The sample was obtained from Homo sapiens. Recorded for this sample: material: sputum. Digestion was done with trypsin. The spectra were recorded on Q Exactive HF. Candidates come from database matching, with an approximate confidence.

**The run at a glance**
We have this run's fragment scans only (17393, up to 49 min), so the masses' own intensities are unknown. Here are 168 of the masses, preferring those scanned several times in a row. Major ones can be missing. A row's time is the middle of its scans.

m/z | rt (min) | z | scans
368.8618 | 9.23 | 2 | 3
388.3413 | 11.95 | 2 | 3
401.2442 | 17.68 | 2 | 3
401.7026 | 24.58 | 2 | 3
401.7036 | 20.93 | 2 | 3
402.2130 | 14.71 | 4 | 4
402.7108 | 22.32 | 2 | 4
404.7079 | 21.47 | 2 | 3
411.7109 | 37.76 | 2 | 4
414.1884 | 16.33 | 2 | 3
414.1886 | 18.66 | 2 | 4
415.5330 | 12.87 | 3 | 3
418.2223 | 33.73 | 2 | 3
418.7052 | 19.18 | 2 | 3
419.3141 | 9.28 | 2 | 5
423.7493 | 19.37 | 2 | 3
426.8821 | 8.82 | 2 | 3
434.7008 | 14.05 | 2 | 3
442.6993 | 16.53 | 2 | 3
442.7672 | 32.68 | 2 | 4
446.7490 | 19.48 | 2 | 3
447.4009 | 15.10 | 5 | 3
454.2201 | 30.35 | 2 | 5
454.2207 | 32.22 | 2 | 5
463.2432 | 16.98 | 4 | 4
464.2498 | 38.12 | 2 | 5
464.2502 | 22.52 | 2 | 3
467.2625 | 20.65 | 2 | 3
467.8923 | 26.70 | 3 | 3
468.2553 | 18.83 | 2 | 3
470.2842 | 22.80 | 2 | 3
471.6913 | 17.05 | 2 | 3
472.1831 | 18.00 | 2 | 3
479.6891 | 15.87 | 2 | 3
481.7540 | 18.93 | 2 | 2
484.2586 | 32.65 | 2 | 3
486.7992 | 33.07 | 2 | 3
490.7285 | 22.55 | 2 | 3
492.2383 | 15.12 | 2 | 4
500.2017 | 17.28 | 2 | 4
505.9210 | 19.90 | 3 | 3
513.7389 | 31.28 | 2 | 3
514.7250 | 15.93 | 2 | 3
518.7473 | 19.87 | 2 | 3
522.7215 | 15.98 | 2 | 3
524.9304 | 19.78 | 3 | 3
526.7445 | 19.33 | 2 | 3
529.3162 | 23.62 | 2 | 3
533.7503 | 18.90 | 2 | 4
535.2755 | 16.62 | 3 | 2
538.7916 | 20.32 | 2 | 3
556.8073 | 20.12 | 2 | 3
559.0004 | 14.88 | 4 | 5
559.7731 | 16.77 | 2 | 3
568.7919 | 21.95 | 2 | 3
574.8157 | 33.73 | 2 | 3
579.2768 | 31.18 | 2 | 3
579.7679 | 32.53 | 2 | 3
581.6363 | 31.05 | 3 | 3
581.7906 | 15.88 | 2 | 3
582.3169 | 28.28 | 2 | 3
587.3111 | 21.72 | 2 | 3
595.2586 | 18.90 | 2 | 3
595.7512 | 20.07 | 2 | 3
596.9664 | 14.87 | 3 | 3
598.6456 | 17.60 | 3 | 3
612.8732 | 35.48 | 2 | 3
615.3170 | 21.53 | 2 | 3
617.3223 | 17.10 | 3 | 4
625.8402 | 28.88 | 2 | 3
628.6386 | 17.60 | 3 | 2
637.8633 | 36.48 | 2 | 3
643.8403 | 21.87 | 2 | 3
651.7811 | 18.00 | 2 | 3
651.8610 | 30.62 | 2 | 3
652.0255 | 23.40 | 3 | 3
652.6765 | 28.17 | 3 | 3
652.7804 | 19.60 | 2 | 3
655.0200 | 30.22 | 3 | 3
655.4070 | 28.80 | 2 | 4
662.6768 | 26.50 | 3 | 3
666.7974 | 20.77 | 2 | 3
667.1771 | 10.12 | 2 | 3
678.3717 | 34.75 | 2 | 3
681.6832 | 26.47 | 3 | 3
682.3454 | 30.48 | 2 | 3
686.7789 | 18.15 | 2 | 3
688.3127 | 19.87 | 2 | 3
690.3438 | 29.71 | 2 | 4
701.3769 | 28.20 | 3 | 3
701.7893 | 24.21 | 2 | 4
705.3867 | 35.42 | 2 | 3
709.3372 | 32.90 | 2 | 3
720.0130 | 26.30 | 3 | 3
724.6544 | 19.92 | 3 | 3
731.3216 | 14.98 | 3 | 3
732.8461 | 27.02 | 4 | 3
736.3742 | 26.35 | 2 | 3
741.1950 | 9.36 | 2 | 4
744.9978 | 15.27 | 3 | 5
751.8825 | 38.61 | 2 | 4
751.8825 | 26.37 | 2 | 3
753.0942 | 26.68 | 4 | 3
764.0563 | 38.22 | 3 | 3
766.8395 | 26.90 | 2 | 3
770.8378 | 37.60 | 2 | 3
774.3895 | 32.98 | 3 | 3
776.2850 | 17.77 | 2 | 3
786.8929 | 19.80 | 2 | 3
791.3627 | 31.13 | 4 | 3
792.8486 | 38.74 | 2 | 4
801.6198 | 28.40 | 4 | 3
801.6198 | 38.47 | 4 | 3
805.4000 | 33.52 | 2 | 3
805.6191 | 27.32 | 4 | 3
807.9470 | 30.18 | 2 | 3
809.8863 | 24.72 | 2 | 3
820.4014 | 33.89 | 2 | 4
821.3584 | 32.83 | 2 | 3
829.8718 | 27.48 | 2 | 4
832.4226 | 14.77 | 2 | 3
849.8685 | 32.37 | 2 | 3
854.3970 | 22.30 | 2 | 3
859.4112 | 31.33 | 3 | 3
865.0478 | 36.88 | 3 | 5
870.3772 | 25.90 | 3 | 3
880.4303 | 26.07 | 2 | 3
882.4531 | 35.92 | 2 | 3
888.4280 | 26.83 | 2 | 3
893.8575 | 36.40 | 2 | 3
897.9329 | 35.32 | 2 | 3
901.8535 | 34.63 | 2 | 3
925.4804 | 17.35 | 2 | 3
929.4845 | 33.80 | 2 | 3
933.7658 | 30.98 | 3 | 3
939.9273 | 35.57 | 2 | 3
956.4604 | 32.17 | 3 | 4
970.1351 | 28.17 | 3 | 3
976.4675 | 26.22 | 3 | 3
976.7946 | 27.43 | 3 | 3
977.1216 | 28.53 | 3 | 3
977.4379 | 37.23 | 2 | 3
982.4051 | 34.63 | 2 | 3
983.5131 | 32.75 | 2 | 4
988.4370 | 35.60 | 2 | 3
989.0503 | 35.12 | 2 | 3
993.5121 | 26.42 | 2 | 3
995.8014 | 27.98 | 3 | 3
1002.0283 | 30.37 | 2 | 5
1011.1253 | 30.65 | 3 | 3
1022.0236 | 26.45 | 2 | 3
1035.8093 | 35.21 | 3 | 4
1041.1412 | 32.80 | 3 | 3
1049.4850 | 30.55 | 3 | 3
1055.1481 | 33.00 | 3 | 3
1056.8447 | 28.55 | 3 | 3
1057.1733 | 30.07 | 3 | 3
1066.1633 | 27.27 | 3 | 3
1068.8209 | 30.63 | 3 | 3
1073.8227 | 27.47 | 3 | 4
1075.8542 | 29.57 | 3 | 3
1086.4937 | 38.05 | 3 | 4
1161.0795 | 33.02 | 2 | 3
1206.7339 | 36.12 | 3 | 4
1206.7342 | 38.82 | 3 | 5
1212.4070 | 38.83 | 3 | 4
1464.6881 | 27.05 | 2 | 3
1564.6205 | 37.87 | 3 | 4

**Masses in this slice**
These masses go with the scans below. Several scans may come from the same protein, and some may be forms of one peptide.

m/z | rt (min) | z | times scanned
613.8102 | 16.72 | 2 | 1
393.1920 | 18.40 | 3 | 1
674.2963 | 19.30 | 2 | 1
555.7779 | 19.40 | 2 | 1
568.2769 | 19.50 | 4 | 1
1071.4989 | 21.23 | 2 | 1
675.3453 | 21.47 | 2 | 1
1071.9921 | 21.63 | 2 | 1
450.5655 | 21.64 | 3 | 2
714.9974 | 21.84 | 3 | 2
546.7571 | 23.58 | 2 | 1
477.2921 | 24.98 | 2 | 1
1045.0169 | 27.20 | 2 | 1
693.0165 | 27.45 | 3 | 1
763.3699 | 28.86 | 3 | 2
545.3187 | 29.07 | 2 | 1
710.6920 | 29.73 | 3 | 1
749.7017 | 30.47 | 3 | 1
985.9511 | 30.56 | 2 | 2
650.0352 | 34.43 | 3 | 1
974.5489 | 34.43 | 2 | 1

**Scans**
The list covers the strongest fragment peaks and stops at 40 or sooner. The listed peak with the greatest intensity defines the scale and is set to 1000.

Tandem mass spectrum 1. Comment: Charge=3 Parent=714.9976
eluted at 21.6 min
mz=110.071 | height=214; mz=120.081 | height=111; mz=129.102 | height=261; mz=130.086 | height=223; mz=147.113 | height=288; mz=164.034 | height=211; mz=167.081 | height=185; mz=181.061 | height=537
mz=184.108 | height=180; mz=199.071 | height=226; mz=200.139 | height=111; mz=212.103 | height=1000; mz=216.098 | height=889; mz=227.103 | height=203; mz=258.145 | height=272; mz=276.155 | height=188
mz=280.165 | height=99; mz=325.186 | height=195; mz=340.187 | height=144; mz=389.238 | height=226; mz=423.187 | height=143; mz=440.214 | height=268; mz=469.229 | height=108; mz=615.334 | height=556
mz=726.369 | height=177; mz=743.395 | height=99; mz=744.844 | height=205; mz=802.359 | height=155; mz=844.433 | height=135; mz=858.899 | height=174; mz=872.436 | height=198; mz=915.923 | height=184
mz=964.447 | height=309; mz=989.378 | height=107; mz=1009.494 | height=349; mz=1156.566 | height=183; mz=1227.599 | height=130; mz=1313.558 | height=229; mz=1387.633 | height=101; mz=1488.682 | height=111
Fragment matches:
mz,ion
147.11,y1 +K
276.16,y2 +Q[Deamidated]
389.24,y3 +L
615.33,y5 +PE
743.40,y6 +Q
872.44,y7 +E
1009.49,y8 +H
1156.57,y9 +F
1227.60,y10 +A
1387.63,y11 +C[Carbamidomethyl]
1488.68,y12 +T
744.84,y12(2+)
802.36,y13(2+) +D
858.90,y14(2+) +L
915.92,y15(2+) +N
964.45,y16(2+) +P
216.10,b2 +SQ
129.10,y1-H2O
130.09,y1-NH3
258.15,y2-H2O
726.37,y6-NH3
199.07,b2-NH3
184.11,PN-CO internal
212.10,PN internal
227.10,PE internal
325.19,PNL internal
340.19,PEL internal
440.21,PNLD internal
469.23,PELQ[Deamidated] internal
110.07,imm. H
120.08,imm. F
Hits:
- SQPNLDTC[Carbamidomethyl]AFHEQPELQ[Deamidated]K (firm)

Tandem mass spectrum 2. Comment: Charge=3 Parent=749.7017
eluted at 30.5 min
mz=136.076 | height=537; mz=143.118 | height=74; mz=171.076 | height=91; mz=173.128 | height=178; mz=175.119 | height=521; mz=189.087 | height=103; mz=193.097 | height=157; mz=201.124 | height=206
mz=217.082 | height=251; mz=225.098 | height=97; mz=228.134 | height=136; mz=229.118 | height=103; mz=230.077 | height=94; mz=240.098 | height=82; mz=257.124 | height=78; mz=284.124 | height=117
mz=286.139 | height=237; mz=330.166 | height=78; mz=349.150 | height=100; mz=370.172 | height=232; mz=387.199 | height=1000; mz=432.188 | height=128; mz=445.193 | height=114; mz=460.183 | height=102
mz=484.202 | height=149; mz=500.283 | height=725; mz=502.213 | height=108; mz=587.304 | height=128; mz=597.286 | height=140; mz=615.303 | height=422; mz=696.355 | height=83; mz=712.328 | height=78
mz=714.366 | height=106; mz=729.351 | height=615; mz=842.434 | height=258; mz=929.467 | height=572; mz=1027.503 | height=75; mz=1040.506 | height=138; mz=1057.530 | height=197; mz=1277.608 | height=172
Fragment matches:
mz,ion
175.12,y1 +R
387.20,y3 +PD
500.28,y4 +I
729.35,y6 +ND
929.47,y8 +SL
1057.53,y9 +Q
1277.61,y11 +GY
217.08,b2 +TD
330.17,b3 +L
445.19,b4 +D
502.21,b5 +G
615.30,b6 +L
714.37,b7 +V
842.43,b8 +Q
1027.50,b10 +QG
370.17,y3-NH3
712.33,y6-NH3
1040.51,y9-NH3
484.20,b5-H2O
597.29,b6-H2O
696.36,b7-H2O
189.09,a2
587.30,a6
173.13,SL-CO internal
201.12,SL internal
228.13,VQ internal
229.12,DL internal
230.08,ND internal
257.12,QQ internal
286.14,LDG internal
349.15,QGY internal
136.08,imm. Y
Hits:
- TDLDGLVQQGYQSLNDIPDR (firm)

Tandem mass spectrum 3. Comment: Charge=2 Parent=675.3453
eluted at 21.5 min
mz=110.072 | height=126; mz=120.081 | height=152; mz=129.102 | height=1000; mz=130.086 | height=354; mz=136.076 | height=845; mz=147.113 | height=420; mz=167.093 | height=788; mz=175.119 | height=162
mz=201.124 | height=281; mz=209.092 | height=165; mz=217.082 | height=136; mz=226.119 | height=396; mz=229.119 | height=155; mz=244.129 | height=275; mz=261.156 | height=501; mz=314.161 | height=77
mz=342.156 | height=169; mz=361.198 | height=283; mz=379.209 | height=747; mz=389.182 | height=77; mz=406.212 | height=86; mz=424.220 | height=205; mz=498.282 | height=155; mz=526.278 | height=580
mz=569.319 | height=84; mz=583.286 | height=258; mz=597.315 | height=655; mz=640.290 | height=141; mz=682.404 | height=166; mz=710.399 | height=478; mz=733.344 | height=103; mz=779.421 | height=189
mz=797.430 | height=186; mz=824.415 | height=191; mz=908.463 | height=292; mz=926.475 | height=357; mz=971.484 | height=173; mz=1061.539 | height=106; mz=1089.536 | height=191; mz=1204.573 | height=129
Fragment matches:
mz,ion
147.11,y1 +K
261.16,y2 +N
424.22,y3 +Y
640.29,y5 +SE
824.42,y7 +AI
971.48,y8 +F
583.29,y9(2+) +H[Carbamidomethyl]
379.21,b3 +ALH[Carbamidomethyl]
526.28,b4 +F
597.32,b5 +A
710.40,b6 +I
797.43,b7 +S
926.48,b8 +E
1089.54,b9 +Y
129.10,y1-H2O
130.09,y1-NH3
244.13,y2-NH3
361.20,b3-H2O
779.42,b7-H2O
908.46,b8-H2O
498.28,a4
569.32,a5
682.40,a6
1061.54,a9
201.12,IS internal
217.08,SE internal
314.16,H[Carbamidomethyl]F-CO internal
342.16,H[Carbamidomethyl]F internal
110.07,imm. H
120.08,imm. F
136.08,imm. Y
Hits:
- ALH[Carbamidomethyl]FAISEYNK (good)

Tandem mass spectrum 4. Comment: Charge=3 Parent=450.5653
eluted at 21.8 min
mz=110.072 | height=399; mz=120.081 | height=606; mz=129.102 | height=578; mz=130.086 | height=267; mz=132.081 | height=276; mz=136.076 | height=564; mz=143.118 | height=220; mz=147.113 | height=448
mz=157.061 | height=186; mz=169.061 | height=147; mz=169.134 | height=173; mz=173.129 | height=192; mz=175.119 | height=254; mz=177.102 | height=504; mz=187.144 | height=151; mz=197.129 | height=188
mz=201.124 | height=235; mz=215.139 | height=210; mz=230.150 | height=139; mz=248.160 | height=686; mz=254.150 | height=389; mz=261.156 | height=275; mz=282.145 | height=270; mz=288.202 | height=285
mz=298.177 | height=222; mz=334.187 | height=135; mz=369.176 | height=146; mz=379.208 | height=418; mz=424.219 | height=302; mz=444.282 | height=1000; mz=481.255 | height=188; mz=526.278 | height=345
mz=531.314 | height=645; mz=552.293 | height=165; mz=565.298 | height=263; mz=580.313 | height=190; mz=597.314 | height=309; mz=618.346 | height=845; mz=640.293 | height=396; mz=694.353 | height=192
The same neutral mass as scan 3, in a different charge state and at about the same time. A modification may sit on another residue here, which would move the fragments between the two sites. The peaks in common include scan 3's b3, b4, b5, y1, y2, y3 and y5.
Fragment matches:
mz,ion
147.11,y1 +K
261.16,y2 +N
424.22,y3 +Y
640.29,y5 +SE
379.21,b3 +[Carbamidomethyl]-ALH
526.28,b4 +F
597.31,b5 +A
129.10,y1-H2O
130.09,y1-NH3
110.07,imm. H
120.08,imm. F
136.08,imm. Y
Hits:
- [Carbamidomethyl]-ALHFAISEYNK (tentative)
- ALH[Carbamidomethyl]FAISEYNK (speculative)
The peaks do not settle the modification site.

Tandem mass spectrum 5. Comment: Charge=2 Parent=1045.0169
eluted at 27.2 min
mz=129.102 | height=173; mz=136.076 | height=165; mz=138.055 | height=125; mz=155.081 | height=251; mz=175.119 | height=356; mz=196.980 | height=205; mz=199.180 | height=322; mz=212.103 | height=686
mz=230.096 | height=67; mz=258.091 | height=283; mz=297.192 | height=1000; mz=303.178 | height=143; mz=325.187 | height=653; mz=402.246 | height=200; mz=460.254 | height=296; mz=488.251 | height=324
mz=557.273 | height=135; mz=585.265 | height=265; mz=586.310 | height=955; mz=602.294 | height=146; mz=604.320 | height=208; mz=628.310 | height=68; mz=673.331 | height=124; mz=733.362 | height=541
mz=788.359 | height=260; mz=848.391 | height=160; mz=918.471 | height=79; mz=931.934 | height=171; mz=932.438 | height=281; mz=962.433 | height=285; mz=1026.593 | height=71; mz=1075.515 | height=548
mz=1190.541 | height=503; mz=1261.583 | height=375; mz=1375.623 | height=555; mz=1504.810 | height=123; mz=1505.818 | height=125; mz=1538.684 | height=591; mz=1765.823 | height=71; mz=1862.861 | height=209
Fragment matches:
mz,ion
175.12,y1 +R
303.18,y2 +Q
402.25,y3 +V
604.32,y4 +W[Oxidation]
733.36,y5 +E
848.39,y6 +D
962.43,y7 +N
1075.52,y8 +L
1190.54,y9 +D
1261.58,y10 +A
1375.62,y11 +N
1538.68,y12 +Y
1765.82,y15 +GGI
1862.86,y16 +P
931.93,y16(2+)
586.31,y4-H2O
199.18,a2
155.08,PG internal
212.10,PGG internal
325.19,IPGG internal
488.25,PGGIY internal
602.29,PGGIYN internal
136.08,imm. Y
932.44,y16(2+) iso1
Hits:
- IIPGGIYNADLNDEW[Oxidation]VQR (good)

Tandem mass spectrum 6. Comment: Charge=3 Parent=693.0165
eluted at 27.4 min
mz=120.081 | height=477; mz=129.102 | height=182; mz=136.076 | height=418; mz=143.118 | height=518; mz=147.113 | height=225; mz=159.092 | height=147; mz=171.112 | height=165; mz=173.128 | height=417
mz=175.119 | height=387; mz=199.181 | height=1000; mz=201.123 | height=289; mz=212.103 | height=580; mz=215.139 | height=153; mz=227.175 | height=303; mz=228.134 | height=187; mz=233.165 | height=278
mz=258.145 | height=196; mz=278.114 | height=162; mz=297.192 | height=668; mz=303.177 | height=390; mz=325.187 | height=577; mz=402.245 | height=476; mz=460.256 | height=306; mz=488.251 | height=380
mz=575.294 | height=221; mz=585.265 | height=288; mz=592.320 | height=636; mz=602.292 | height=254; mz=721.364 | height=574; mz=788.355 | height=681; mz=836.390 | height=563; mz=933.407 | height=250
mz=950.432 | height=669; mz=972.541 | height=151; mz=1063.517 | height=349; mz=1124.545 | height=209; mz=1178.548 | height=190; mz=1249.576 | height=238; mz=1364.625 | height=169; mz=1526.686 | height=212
Against scan 5, this peptide measures about 11.99 Da lighter. Shared peaks include that scan's y1, y2 and y3. Shifted by that mass: that scan's y4 to 592.32, y5 to 721.36, y6 to 836.39, y7 to 950.43, y8 to 1063.52.
Fragment matches:
mz,ion
175.12,y1 +R
303.18,y2 +Q
402.25,y3 +V
592.32,y4 +W[Trp->Kynurenin]
721.36,y5 +E
836.39,y6 +D
950.43,y7 +N
1063.52,y8 +L
1178.55,y9 +D
1249.58,y10 +A
1526.69,y12 +YN
227.18,b2 +II
575.29,y4-NH3
933.41,y7-NH3
199.18,a2
143.12,GI-CO internal
171.11,GI internal
212.10,PGG internal
228.13,LN internal
278.11,YN internal
325.19,IPGG internal
488.25,PGGIY internal
602.29,PGGIYN internal
136.08,imm. Y
159.09,imm. W
Hits:
- IIPGGIYNADLNDEW[Trp->Kynurenin]VQR (good)

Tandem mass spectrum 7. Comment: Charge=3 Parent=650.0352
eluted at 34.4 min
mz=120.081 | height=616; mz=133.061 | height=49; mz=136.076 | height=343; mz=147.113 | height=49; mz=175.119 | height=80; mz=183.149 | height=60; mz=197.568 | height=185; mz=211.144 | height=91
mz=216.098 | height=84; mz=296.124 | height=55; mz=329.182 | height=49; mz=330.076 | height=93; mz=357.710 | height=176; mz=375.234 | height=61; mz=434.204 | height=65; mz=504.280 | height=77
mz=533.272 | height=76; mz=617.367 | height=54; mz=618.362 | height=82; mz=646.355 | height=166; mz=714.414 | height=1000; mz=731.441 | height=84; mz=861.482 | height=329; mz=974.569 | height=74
Fragment matches:
mz,ion
175.12,y1 +R
375.23,y3 +SI
504.28,y4 +E
617.37,y5 +L
714.41,y6 +P
357.71,y6(2+)
861.48,y7 +F
974.57,y8 +L
434.20,b4
533.27,b5 +V
646.36,b6 +I
618.36,a6
183.15,PL-CO internal
211.14,PL internal
216.10,SQ internal
329.18,LSQ internal
120.08,imm. F
Hits:
- FSQAVILSQLFPLESIR (firm)

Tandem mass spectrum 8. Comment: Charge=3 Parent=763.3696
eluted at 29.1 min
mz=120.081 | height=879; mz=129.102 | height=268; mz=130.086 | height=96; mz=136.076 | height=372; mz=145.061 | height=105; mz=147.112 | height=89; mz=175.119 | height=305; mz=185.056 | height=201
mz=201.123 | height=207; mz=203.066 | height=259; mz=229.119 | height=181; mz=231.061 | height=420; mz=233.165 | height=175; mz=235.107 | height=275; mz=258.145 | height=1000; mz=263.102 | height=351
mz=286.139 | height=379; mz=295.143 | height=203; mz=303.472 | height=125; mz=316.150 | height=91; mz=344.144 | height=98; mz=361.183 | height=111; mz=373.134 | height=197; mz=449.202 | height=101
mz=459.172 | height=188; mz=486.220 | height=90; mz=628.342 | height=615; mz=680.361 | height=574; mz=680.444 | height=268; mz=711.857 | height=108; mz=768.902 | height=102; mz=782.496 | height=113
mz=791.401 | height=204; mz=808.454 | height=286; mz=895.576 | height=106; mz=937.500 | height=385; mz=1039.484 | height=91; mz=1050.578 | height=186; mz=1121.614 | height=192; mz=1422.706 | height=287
Fragment matches:
mz,ion
147.11,y1 +K
680.36,y6
808.45,y7 +K
937.50,y8 +E
1050.58,y9 +I
1121.61,y10 +A
1422.71,y13 +GDE
711.86,y13(2+)
231.06,b2 +DD
344.14,b3 +L
459.17,b4 +D
129.10,y1-H2O
130.09,y1-NH3
203.07,a2
316.15,a3
201.12,DL-CO internal
229.12,DL internal
235.11,YA internal
258.15,EK internal
263.10,DF internal
286.14,IGD internal
295.14,FF internal
373.13,GDEA internal
120.08,imm. F
136.08,imm. Y
Hits:
- DDLDFFIGDEAIEKPTYATK (firm)

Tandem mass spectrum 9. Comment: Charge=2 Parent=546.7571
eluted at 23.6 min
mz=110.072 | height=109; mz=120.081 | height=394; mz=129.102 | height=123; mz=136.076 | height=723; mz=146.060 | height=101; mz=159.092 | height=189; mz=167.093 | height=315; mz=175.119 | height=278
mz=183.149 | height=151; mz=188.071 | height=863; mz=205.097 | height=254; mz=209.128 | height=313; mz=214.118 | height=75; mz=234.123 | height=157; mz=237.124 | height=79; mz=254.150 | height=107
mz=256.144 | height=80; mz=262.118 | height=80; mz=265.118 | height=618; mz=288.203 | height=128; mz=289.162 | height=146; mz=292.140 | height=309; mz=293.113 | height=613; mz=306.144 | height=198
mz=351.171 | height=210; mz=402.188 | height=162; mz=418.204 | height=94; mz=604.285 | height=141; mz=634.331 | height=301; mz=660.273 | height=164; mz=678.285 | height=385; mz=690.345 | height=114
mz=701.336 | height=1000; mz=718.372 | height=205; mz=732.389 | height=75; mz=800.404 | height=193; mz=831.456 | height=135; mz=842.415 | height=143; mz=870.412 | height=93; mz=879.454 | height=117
Fragment matches:
mz,ion
175.12,y1 +R
289.16,y2 +N
418.20,y3 +E
604.29,y4 +W
701.34,y5 +P
351.17,y5(2+)
800.40,y6 +V
293.11,b2 +YE
265.12,a2
136.08,imm. Y
159.09,imm. W
Hits:
- YEVPWENR (firm)

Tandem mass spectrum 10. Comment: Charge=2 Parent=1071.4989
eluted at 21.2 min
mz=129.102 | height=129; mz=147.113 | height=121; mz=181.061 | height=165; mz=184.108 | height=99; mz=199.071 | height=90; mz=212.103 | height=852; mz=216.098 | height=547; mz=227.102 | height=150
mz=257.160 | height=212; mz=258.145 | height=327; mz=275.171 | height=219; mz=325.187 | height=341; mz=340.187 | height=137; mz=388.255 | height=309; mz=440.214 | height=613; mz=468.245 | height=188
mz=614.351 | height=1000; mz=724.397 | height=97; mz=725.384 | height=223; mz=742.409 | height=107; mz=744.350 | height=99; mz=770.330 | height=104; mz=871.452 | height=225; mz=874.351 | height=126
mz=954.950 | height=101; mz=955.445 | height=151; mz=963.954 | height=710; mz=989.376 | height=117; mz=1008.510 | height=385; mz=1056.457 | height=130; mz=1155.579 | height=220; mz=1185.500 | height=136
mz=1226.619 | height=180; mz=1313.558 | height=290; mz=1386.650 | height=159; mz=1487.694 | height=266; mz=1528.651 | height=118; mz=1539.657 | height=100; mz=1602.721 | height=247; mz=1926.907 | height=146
Against scan 1, the neutral mass is about 0.99 Da lighter. Shared peaks include that scan's b2 and y1. Shifted by that mass: that scan's y2 to 275.17, y3 to 388.26, y5 to 614.35, y6 to 742.41, y7 to 871.45.
Fragment matches:
mz,ion
147.11,y1 +K
275.17,y2 +Q
388.26,y3 +L
614.35,y5 +PE
742.41,y6 +Q
871.45,y7 +E
1008.51,y8 +H
1155.58,y9 +F
1226.62,y10 +A
1386.65,y11 +C[Carbamidomethyl]
1487.69,y12 +T
744.35,y12(2+)
1602.72,y13 +D
1926.91,y16 +PNL
963.95,y16(2+)
216.10,b2 +SQ
1528.65,b13
129.10,y1-H2O
257.16,y2-H2O
258.15,y2-NH3
724.40,y6-H2O
725.38,y6-NH3
954.95,y16-H2O(2+)
955.45,y16-NH3(2+)
199.07,b2-NH3
184.11,PN-CO internal
212.10,PN internal
227.10,PE internal
325.19,PNL internal
340.19,PEL internal
440.21,PNLD internal
468.25,QPEL internal
Hits:
- SQPNLDTC[Carbamidomethyl]AFHEQPELQK (firm)

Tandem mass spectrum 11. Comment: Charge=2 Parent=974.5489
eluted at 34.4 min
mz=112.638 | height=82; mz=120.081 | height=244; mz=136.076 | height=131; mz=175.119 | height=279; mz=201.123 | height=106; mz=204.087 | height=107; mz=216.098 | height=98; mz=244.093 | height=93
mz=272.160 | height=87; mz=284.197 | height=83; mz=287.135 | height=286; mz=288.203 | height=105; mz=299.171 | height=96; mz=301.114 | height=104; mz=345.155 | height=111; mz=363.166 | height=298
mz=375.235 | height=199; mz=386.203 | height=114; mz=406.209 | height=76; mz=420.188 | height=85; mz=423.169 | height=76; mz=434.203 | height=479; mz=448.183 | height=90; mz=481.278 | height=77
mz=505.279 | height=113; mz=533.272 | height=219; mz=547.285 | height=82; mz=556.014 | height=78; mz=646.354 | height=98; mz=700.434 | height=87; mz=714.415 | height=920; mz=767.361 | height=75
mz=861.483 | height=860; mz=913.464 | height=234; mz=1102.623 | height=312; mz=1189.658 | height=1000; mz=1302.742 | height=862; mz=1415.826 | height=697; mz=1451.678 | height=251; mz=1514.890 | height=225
The same neutral mass as scan 7, at another charge and at about the same time. Recurring here: that scan's b4, b5, b6, y1, y3, y6 and y7.
Fragment matches:
mz,ion
175.12,y1 +R
288.20,y2 +I
375.24,y3 +S
714.42,y6 +PLE
861.48,y7 +F
1102.62,y9 +QL
1189.66,y10 +S
1302.74,y11 +L
1415.83,y12 +I
1514.89,y13 +V
363.17,b3 +FSQ
434.20,b4 +A
533.27,b5 +V
646.35,b6 +I
345.16,b3-H2O
406.21,a4
505.28,a5
201.12,LS internal
216.10,SQ internal
284.20,AVI internal
287.14,SQA internal
299.17,QAV internal
386.20,SQAV internal
120.08,imm. F
Hits:
- FSQAVILSQLFPLESIR (firm)

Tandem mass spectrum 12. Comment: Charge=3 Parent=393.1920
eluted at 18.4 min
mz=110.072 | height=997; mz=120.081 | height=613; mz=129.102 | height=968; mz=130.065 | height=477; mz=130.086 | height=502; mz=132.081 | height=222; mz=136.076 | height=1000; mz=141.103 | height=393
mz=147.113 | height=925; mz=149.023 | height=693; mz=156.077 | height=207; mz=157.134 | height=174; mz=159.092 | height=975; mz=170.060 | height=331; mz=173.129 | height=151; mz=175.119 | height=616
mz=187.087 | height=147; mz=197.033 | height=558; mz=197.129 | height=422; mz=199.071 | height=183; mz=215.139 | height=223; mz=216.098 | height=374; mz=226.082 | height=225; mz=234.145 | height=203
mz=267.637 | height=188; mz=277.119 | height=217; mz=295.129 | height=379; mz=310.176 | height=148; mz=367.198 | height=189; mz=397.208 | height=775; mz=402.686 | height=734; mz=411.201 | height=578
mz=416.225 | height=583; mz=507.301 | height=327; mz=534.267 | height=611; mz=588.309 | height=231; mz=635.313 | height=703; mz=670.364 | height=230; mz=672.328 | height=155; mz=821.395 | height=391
Fragment matches:
mz,ion
147.11,y1 +K
310.18,y2 +Y
397.21,y3 +S
534.27,y4 +H
267.64,y4(2+)
635.31,y5 +T
821.40,y6 +W
411.20,y6(2+)
129.10,y1-H2O
130.09,y1-NH3
402.69,y6-NH3(2+)
226.08,b2-H2O
216.10,a2
110.07,imm. H
136.08,imm. Y
159.09,imm. W
Hits:
- NEIWTHSYK (firm)

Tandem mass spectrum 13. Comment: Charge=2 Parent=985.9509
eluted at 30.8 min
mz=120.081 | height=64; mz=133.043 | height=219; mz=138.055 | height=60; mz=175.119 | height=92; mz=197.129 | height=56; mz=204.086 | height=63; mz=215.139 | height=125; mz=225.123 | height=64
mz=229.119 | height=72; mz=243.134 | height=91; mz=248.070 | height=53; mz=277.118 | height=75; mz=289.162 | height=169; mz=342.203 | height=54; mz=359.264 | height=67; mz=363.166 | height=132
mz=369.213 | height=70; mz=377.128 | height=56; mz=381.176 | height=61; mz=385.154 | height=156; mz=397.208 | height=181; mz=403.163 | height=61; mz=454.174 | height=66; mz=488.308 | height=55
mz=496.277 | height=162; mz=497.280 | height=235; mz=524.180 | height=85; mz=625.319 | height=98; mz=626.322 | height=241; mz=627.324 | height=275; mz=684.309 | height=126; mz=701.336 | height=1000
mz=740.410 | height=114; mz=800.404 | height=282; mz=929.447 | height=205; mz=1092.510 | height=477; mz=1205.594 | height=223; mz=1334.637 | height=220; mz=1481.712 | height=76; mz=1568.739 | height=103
Relative to scan 9, this peptide measures about 878.39 Da heavier. Recurring here: scan 9's y1, y2, y5 and y6.
Fragment matches:
mz,ion
175.12,y1 +R
289.16,y2 +N
701.34,y5 +PWE
800.40,y6 +V
929.45,y7 +E
1092.51,y8 +Y
1205.59,y9 +I
1334.64,y10 +E
1481.71,y11 +F
1568.74,y12 +S
243.13,b2 +Q[Deamidated]L
403.16,b3 +C[Carbamidomethyl]
684.31,y5-NH3
225.12,b2-H2O
385.15,b3-H2O
215.14,a2
197.13,VP internal
229.12,EV internal
248.07,C[Carbamidomethyl]S internal
277.12,FE internal
524.18,C[Carbamidomethyl]SFE internal
120.08,imm. F
133.04,imm. C(cam)
Hits:
- Q[Deamidated]LC[Carbamidomethyl]SFEIYEVPWENR (firm)

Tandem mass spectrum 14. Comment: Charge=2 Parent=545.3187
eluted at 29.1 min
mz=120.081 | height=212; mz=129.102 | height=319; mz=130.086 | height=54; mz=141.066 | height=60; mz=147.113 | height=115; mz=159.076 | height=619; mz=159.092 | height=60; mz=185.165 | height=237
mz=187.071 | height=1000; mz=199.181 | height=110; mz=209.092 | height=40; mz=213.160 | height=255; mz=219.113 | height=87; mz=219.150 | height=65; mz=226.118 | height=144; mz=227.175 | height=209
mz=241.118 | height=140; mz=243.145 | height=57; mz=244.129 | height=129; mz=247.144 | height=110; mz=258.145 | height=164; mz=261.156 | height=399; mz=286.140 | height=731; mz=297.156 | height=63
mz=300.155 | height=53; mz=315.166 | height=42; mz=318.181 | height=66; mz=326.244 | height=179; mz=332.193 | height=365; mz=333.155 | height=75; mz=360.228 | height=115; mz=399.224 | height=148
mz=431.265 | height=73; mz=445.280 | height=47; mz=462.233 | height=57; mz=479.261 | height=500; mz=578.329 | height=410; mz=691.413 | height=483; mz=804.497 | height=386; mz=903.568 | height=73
Fragment matches:
mz,ion
147.11,y1 +K
261.16,y2 +N
332.19,y3 +A
479.26,y4 +F
578.33,y5 +V
691.41,y6 +L
804.50,y7 +L
903.57,y8 +V
187.07,b2 +DA
286.14,b3 +V
399.22,b4 +L
129.10,y1-H2O
130.09,y1-NH3
243.15,y2-H2O
244.13,y2-NH3
315.17,y3-NH3
462.23,y4-NH3
159.08,a2
258.15,a3
185.17,VL-CO internal
199.18,LL-CO internal
213.16,VL internal
219.11,FA internal
219.15,VF-CO internal
227.18,LL internal
247.14,VF internal
318.18,VFA internal
326.24,VLL internal
333.16,FAN internal
360.23,LVF internal
431.27,LVFA internal
120.08,imm. F
Hits:
- DAVLLVFANK (firm)

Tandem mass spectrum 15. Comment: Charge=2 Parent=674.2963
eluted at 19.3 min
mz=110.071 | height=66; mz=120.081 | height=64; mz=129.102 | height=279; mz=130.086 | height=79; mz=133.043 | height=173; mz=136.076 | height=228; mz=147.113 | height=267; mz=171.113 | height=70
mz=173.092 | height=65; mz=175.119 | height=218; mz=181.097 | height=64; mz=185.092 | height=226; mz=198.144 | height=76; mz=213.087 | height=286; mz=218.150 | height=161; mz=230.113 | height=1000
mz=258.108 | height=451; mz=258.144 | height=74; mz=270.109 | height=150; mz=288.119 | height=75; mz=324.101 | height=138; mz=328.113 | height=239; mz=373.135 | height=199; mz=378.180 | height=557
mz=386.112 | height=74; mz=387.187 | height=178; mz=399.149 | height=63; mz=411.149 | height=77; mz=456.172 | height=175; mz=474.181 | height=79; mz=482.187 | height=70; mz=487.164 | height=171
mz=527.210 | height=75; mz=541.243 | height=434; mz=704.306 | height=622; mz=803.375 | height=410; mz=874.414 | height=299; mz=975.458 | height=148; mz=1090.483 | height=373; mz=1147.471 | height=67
Fragment matches:
mz,ion
147.11,y1 +K
218.15,y2 +A
378.18,y3 +C[Carbamidomethyl]
541.24,y4 +Y
704.31,y5 +Y
803.38,y6 +V
874.41,y7 +A
975.46,y8 +T
1090.48,y9 +D
258.11,b2 +[Carbamidomethyl]-AE
373.14,b3 +D
474.18,b4 +T
129.10,y1-H2O
130.09,y1-NH3
456.17,b4-H2O
527.21,b5-H2O
230.11,a2
171.11,AV internal
173.09,TA internal
270.11,DTA-H2O internal
288.12,DTA internal
324.10,YC[Carbamidomethyl] internal
387.19,DTAV internal
487.16,YYC[Carbamidomethyl] internal
133.04,imm. C(cam)
136.08,imm. Y
Hits:
- [Carbamidomethyl]-AEDTAVYYC[Carbamidomethyl]AK (tentative)
- AE[Carbamidomethyl]DTAVYYC[Carbamidomethyl]AK (speculative)
The peaks do not settle the modification site.

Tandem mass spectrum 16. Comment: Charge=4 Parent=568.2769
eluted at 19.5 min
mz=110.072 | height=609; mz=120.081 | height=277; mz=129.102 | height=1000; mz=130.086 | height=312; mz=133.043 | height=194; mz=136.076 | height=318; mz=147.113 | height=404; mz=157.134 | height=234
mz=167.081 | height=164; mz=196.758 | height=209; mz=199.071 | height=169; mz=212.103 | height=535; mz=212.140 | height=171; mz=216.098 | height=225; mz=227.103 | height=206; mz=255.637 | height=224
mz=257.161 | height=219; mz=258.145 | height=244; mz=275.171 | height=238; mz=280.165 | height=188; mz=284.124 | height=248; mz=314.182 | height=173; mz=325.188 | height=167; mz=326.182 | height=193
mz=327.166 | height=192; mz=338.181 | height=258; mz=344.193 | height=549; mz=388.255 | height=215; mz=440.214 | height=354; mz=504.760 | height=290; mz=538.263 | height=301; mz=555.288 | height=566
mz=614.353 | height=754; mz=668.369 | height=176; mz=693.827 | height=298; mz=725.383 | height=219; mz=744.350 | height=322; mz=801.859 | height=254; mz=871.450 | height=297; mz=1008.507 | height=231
Against scan 10, the neutral mass is about 128.10 Da heavier. Shared peaks include that scan's y1, y2, y3, y5, y7, y8 and y12(2+). Shifted by that mass: scan 10's b2 to 344.19 (b3 here).
Fragment matches:
mz,ion
147.11,y1 +K
275.17,y2 +Q
388.26,y3 +L
614.35,y5 +PE
871.45,y7 +EQ
1008.51,y8 +H
504.76,y8(2+)
693.83,y11(2+) +C[Carbamidomethyl]AF
744.35,y12(2+) +T
801.86,y13(2+) +D
344.19,b3 +KSQ
555.29,b5 +PN
668.37,b6 +L
129.10,y1-H2O
130.09,y1-NH3
257.16,y2-H2O
258.15,y2-NH3
725.38,y6-NH3
326.18,b3-H2O
327.17,b3-NH3
538.26,b5-NH3
212.10,PN internal
216.10,SQ internal
227.10,PE internal
325.19,PNL internal
440.21,PNLD internal
110.07,imm. H
120.08,imm. F
133.04,imm. C(cam)
Hits:
- KSQPNLDTC[Carbamidomethyl]AFHEQPELQK (firm)

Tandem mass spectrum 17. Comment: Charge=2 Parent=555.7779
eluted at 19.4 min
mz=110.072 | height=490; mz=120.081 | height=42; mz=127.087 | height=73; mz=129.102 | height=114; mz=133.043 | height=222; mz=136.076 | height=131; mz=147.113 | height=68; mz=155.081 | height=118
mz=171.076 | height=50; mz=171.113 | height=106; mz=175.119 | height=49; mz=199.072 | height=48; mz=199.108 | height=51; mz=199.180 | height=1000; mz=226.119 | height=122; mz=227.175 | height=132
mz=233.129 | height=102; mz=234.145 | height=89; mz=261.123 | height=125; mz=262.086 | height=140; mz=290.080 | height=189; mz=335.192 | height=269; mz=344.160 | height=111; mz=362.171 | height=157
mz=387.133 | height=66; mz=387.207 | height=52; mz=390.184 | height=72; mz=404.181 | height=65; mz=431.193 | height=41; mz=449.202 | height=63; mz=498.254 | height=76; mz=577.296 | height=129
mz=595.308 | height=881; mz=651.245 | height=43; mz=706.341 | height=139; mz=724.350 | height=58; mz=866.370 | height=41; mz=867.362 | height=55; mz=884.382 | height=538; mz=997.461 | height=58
Fragment matches:
mz,ion
147.11,y1 +K
234.15,y2 +S
335.19,y3 +T
498.25,y4 +Y
595.31,y5 +P
724.35,y6 +E
884.38,y7 +C[Carbamidomethyl]
997.46,y8 +I
227.18,b2 +LI
387.21,b3 +C[Carbamidomethyl]
129.10,y1-H2O
577.30,y5-H2O
706.34,y6-H2O
866.37,y7-H2O
867.36,y7-NH3
199.18,a2
233.13,PY-CO internal
261.12,PY internal
262.09,C[Carbamidomethyl]E-CO internal
290.08,C[Carbamidomethyl]E internal
344.16,PYT-H2O internal
362.17,PYT internal
387.13,C[Carbamidomethyl]EP internal
449.20,PYTS internal
133.04,imm. C(cam)
136.08,imm. Y
Hits:
- LIC[Carbamidomethyl]EPYTSK (firm)

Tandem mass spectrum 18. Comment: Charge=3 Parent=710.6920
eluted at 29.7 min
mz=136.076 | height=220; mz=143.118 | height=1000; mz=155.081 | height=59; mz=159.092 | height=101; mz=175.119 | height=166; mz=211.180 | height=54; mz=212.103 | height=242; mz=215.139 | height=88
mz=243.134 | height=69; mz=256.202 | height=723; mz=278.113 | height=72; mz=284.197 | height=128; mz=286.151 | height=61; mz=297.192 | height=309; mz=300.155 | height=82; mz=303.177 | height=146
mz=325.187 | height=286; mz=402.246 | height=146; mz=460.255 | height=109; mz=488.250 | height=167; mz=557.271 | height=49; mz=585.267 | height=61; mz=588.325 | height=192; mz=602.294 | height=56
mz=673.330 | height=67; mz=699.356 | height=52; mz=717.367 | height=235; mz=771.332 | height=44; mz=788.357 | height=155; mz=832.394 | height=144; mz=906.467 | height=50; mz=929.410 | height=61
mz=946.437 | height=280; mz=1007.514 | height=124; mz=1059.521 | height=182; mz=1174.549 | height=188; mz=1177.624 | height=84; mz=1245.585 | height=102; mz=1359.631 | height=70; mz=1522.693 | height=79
Compared with scan 5, the neutral mass is about 41.03 Da heavier. The peaks in common include that scan's y1, y2 and y3.
Fragment matches:
mz,ion
175.12,y1 +R
303.18,y2 +Q
402.25,y3 +V
588.33,y4 +W
717.37,y5 +E
832.39,y6 +D
946.44,y7 +N
1059.52,y8 +L
1174.55,y9 +D
1245.59,y10 +A
1359.63,y11 +N
1522.69,y12 +Y
284.20,b2 +[Carbamidomethyl]-II
286.15,y2-NH3
699.36,y5-H2O
929.41,y7-NH3
143.12,a1
256.20,a2
155.08,PG internal
212.10,PGG internal
278.11,YN internal
300.16,ADL internal
325.19,IPGG internal
488.25,PGGIY internal
602.29,PGGIYN internal
136.08,imm. Y
159.09,imm. W
Hits:
- [Carbamidomethyl]-IIPGGIYNADLNDEWVQR (fair)

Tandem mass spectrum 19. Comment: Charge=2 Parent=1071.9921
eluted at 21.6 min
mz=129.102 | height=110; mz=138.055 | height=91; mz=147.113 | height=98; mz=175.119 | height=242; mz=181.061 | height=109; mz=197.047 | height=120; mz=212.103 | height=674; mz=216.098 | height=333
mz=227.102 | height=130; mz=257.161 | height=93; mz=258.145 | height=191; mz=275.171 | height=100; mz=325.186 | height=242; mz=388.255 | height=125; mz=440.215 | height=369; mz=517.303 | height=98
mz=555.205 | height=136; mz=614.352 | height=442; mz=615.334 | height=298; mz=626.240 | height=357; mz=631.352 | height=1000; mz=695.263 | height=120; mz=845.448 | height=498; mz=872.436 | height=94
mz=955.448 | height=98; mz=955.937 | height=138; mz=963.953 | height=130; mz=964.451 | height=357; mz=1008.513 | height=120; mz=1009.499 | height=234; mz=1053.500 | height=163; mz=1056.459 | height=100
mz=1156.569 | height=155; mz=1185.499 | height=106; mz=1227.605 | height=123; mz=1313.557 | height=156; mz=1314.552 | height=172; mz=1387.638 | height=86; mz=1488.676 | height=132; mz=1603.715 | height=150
The same neutral mass as scan 1, at another charge and at about the same time. A modification may sit on another residue here, which would move the fragments between the two sites. The peaks in common include scan 1's y1, y7, y8, y9, y10, y11, y12 and y16(2+).
Fragment matches:
mz,ion
147.11,y1 +K
275.17,y2 +Q
388.26,y3 +L
517.30,y4 +E
614.35,y5 +P
872.44,y7 +EQ[Deamidated]
1009.50,y8 +H
1156.57,y9 +F
1227.61,y10 +A
1387.64,y11 +C[Carbamidomethyl]
1488.68,y12 +T
1603.72,y13 +D
964.45,y16(2+) +PNL
216.10,b2 +SQ
129.10,y1-H2O
257.16,y2-H2O
258.15,y2-NH3
955.45,y16-H2O(2+)
955.94,y16-NH3(2+)
325.19,PNL internal
440.22,PNLD internal
Hits:
- SQPNLDTC[Carbamidomethyl]AFHEQ[Deamidated]PELQK (good)

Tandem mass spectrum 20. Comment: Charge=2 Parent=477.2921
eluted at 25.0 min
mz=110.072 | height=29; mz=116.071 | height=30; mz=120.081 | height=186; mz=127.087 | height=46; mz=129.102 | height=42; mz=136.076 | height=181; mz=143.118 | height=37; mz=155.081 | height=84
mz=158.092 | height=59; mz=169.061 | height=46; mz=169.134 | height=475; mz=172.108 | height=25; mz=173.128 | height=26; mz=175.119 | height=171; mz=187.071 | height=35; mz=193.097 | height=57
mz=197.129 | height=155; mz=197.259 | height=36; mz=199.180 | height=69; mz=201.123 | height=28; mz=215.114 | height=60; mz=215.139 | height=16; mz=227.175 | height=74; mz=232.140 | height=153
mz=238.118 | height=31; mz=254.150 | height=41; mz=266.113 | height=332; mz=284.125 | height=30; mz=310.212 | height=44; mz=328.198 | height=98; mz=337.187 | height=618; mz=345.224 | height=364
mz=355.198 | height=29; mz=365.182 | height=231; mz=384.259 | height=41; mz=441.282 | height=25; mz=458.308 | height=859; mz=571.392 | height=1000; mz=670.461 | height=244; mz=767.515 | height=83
Fragment matches:
mz,ion
175.12,y1 +R
232.14,y2 +G
345.22,y3 +L
458.31,y4 +I
571.39,y5 +L
670.46,y6 +V
767.52,y7 +P
384.26,y7(2+)
187.07,b2 +EG
284.13,b3 +P
158.09,y1-NH3
215.11,y2-NH3
328.20,y3-NH3
441.28,y4-NH3
169.06,b2-H2O
266.11,b3-H2O
365.18,b4-H2O
127.09,GP-CO internal
155.08,GP internal
169.13,PV-CO internal
197.13,PV internal
199.18,LI-CO internal
227.18,LI internal
254.15,GPV internal
310.21,PVL internal
Hits:
- EGPVLILGR (firm)

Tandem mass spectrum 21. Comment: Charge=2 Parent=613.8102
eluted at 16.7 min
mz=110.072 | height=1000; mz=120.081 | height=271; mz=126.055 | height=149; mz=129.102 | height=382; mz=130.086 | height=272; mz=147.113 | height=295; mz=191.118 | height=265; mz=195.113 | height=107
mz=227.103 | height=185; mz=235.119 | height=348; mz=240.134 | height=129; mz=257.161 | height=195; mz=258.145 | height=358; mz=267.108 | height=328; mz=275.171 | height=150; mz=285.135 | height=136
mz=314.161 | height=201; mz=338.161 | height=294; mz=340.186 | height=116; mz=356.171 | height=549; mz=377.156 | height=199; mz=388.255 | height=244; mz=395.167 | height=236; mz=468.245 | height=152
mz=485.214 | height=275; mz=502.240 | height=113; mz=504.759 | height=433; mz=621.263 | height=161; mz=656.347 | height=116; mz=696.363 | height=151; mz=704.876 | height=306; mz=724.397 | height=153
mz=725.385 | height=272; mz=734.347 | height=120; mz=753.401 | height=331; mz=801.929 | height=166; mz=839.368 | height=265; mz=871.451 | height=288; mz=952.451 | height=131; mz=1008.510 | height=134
Relative to scan 10, the neutral mass is about 915.38 Da lighter. Shared peaks include that scan's y1, y2, y3, y7 and y8.
Fragment matches:
mz,ion
147.11,y1 +K
275.17,y2 +Q
388.26,y3 +L
871.45,y7
1008.51,y8 +H
504.76,y8(2+)
356.17,b3 +AFH
485.21,b4 +E
839.37,b7 +QPE
952.45,b8 +L
129.10,y1-H2O
130.09,y1-NH3
257.16,y2-H2O
258.15,y2-NH3
724.40,y6-H2O
725.39,y6-NH3
338.16,b3-H2O
191.12,a2
227.10,PE internal
267.11,HE internal
285.14,FH internal
340.19,PEL internal
377.16,HEQ-H2O internal
395.17,HEQ internal
468.25,QPEL internal
110.07,imm. H
120.08,imm. F
Hits:
- AFHEQPELQK (firm)

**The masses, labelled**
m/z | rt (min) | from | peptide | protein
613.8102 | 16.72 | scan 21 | AFHEQPELQK | CST1 (or a close relative)
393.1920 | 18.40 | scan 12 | NEIWTHSYK | FOLR1
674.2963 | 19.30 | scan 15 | [Carbamidomethyl]-AEDTAVYYC[Carbamidomethyl]AK (uncertain) | IGHV3-23 (or a close relative), if the peptide is right
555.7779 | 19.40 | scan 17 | LIC[Carbamidomethyl]EPYTSK | PROM1
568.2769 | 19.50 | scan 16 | KSQPNLDTC[Carbamidomethyl]AFHEQPELQK | CST1 (or a close relative)
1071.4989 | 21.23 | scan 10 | SQPNLDTC[Carbamidomethyl]AFHEQPELQK | CST1 (or a close relative)
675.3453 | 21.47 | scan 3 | ALH[Carbamidomethyl]FAISEYNK | CST1 (or a close relative)
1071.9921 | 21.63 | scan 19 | SQPNLDTC[Carbamidomethyl]AFHEQ[Deamidated]PELQK | CST1 (or a close relative)
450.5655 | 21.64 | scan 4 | [Carbamidomethyl]-ALHFAISEYNK (uncertain) | CST1 (or a close relative), if the peptide is right
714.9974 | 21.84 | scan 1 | SQPNLDTC[Carbamidomethyl]AFHEQPELQ[Deamidated]K | CST1 (or a close relative)
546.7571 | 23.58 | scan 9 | YEVPWENR | CST1
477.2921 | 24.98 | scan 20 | EGPVLILGR | PAM
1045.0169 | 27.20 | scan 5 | IIPGGIYNADLNDEW[Oxidation]VQR | CST1
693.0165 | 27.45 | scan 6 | IIPGGIYNADLNDEW[Trp->Kynurenin]VQR | CST1
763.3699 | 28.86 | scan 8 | DDLDFFIGDEAIEKPTYATK | ACTR3
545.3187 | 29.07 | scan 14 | DAVLLVFANK | ARF1 (or a close relative)
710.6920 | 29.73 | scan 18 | [Carbamidomethyl]-IIPGGIYNADLNDEWVQR (uncertain) | CST1, if the peptide is right
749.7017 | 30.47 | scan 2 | TDLDGLVQQGYQSLNDIPDR | PROM1
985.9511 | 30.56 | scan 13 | Q[Deamidated]LC[Carbamidomethyl]SFEIYEVPWENR | CST1
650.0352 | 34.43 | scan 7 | FSQAVILSQLFPLESIR | OPRPN
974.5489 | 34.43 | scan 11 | FSQAVILSQLFPLESIR | OPRPN

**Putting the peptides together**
- Scans 1, 3, 5, 6, 9, 10, 13, 16, 19 and 21: 7 peptides of Cystatin-SN (CST1, P01037). These scans cover residues 29-57, 96-114 and 116-130 of its 141 residues. 4 of the peptides could also come from a close relative. Scans 4 and 18 may belong here too.
- Scans 2 and 17: 2 peptides of Prominin-1 (PROM1, O43490). These scans cover residues 351-370 and 514-522 of its 865 residues.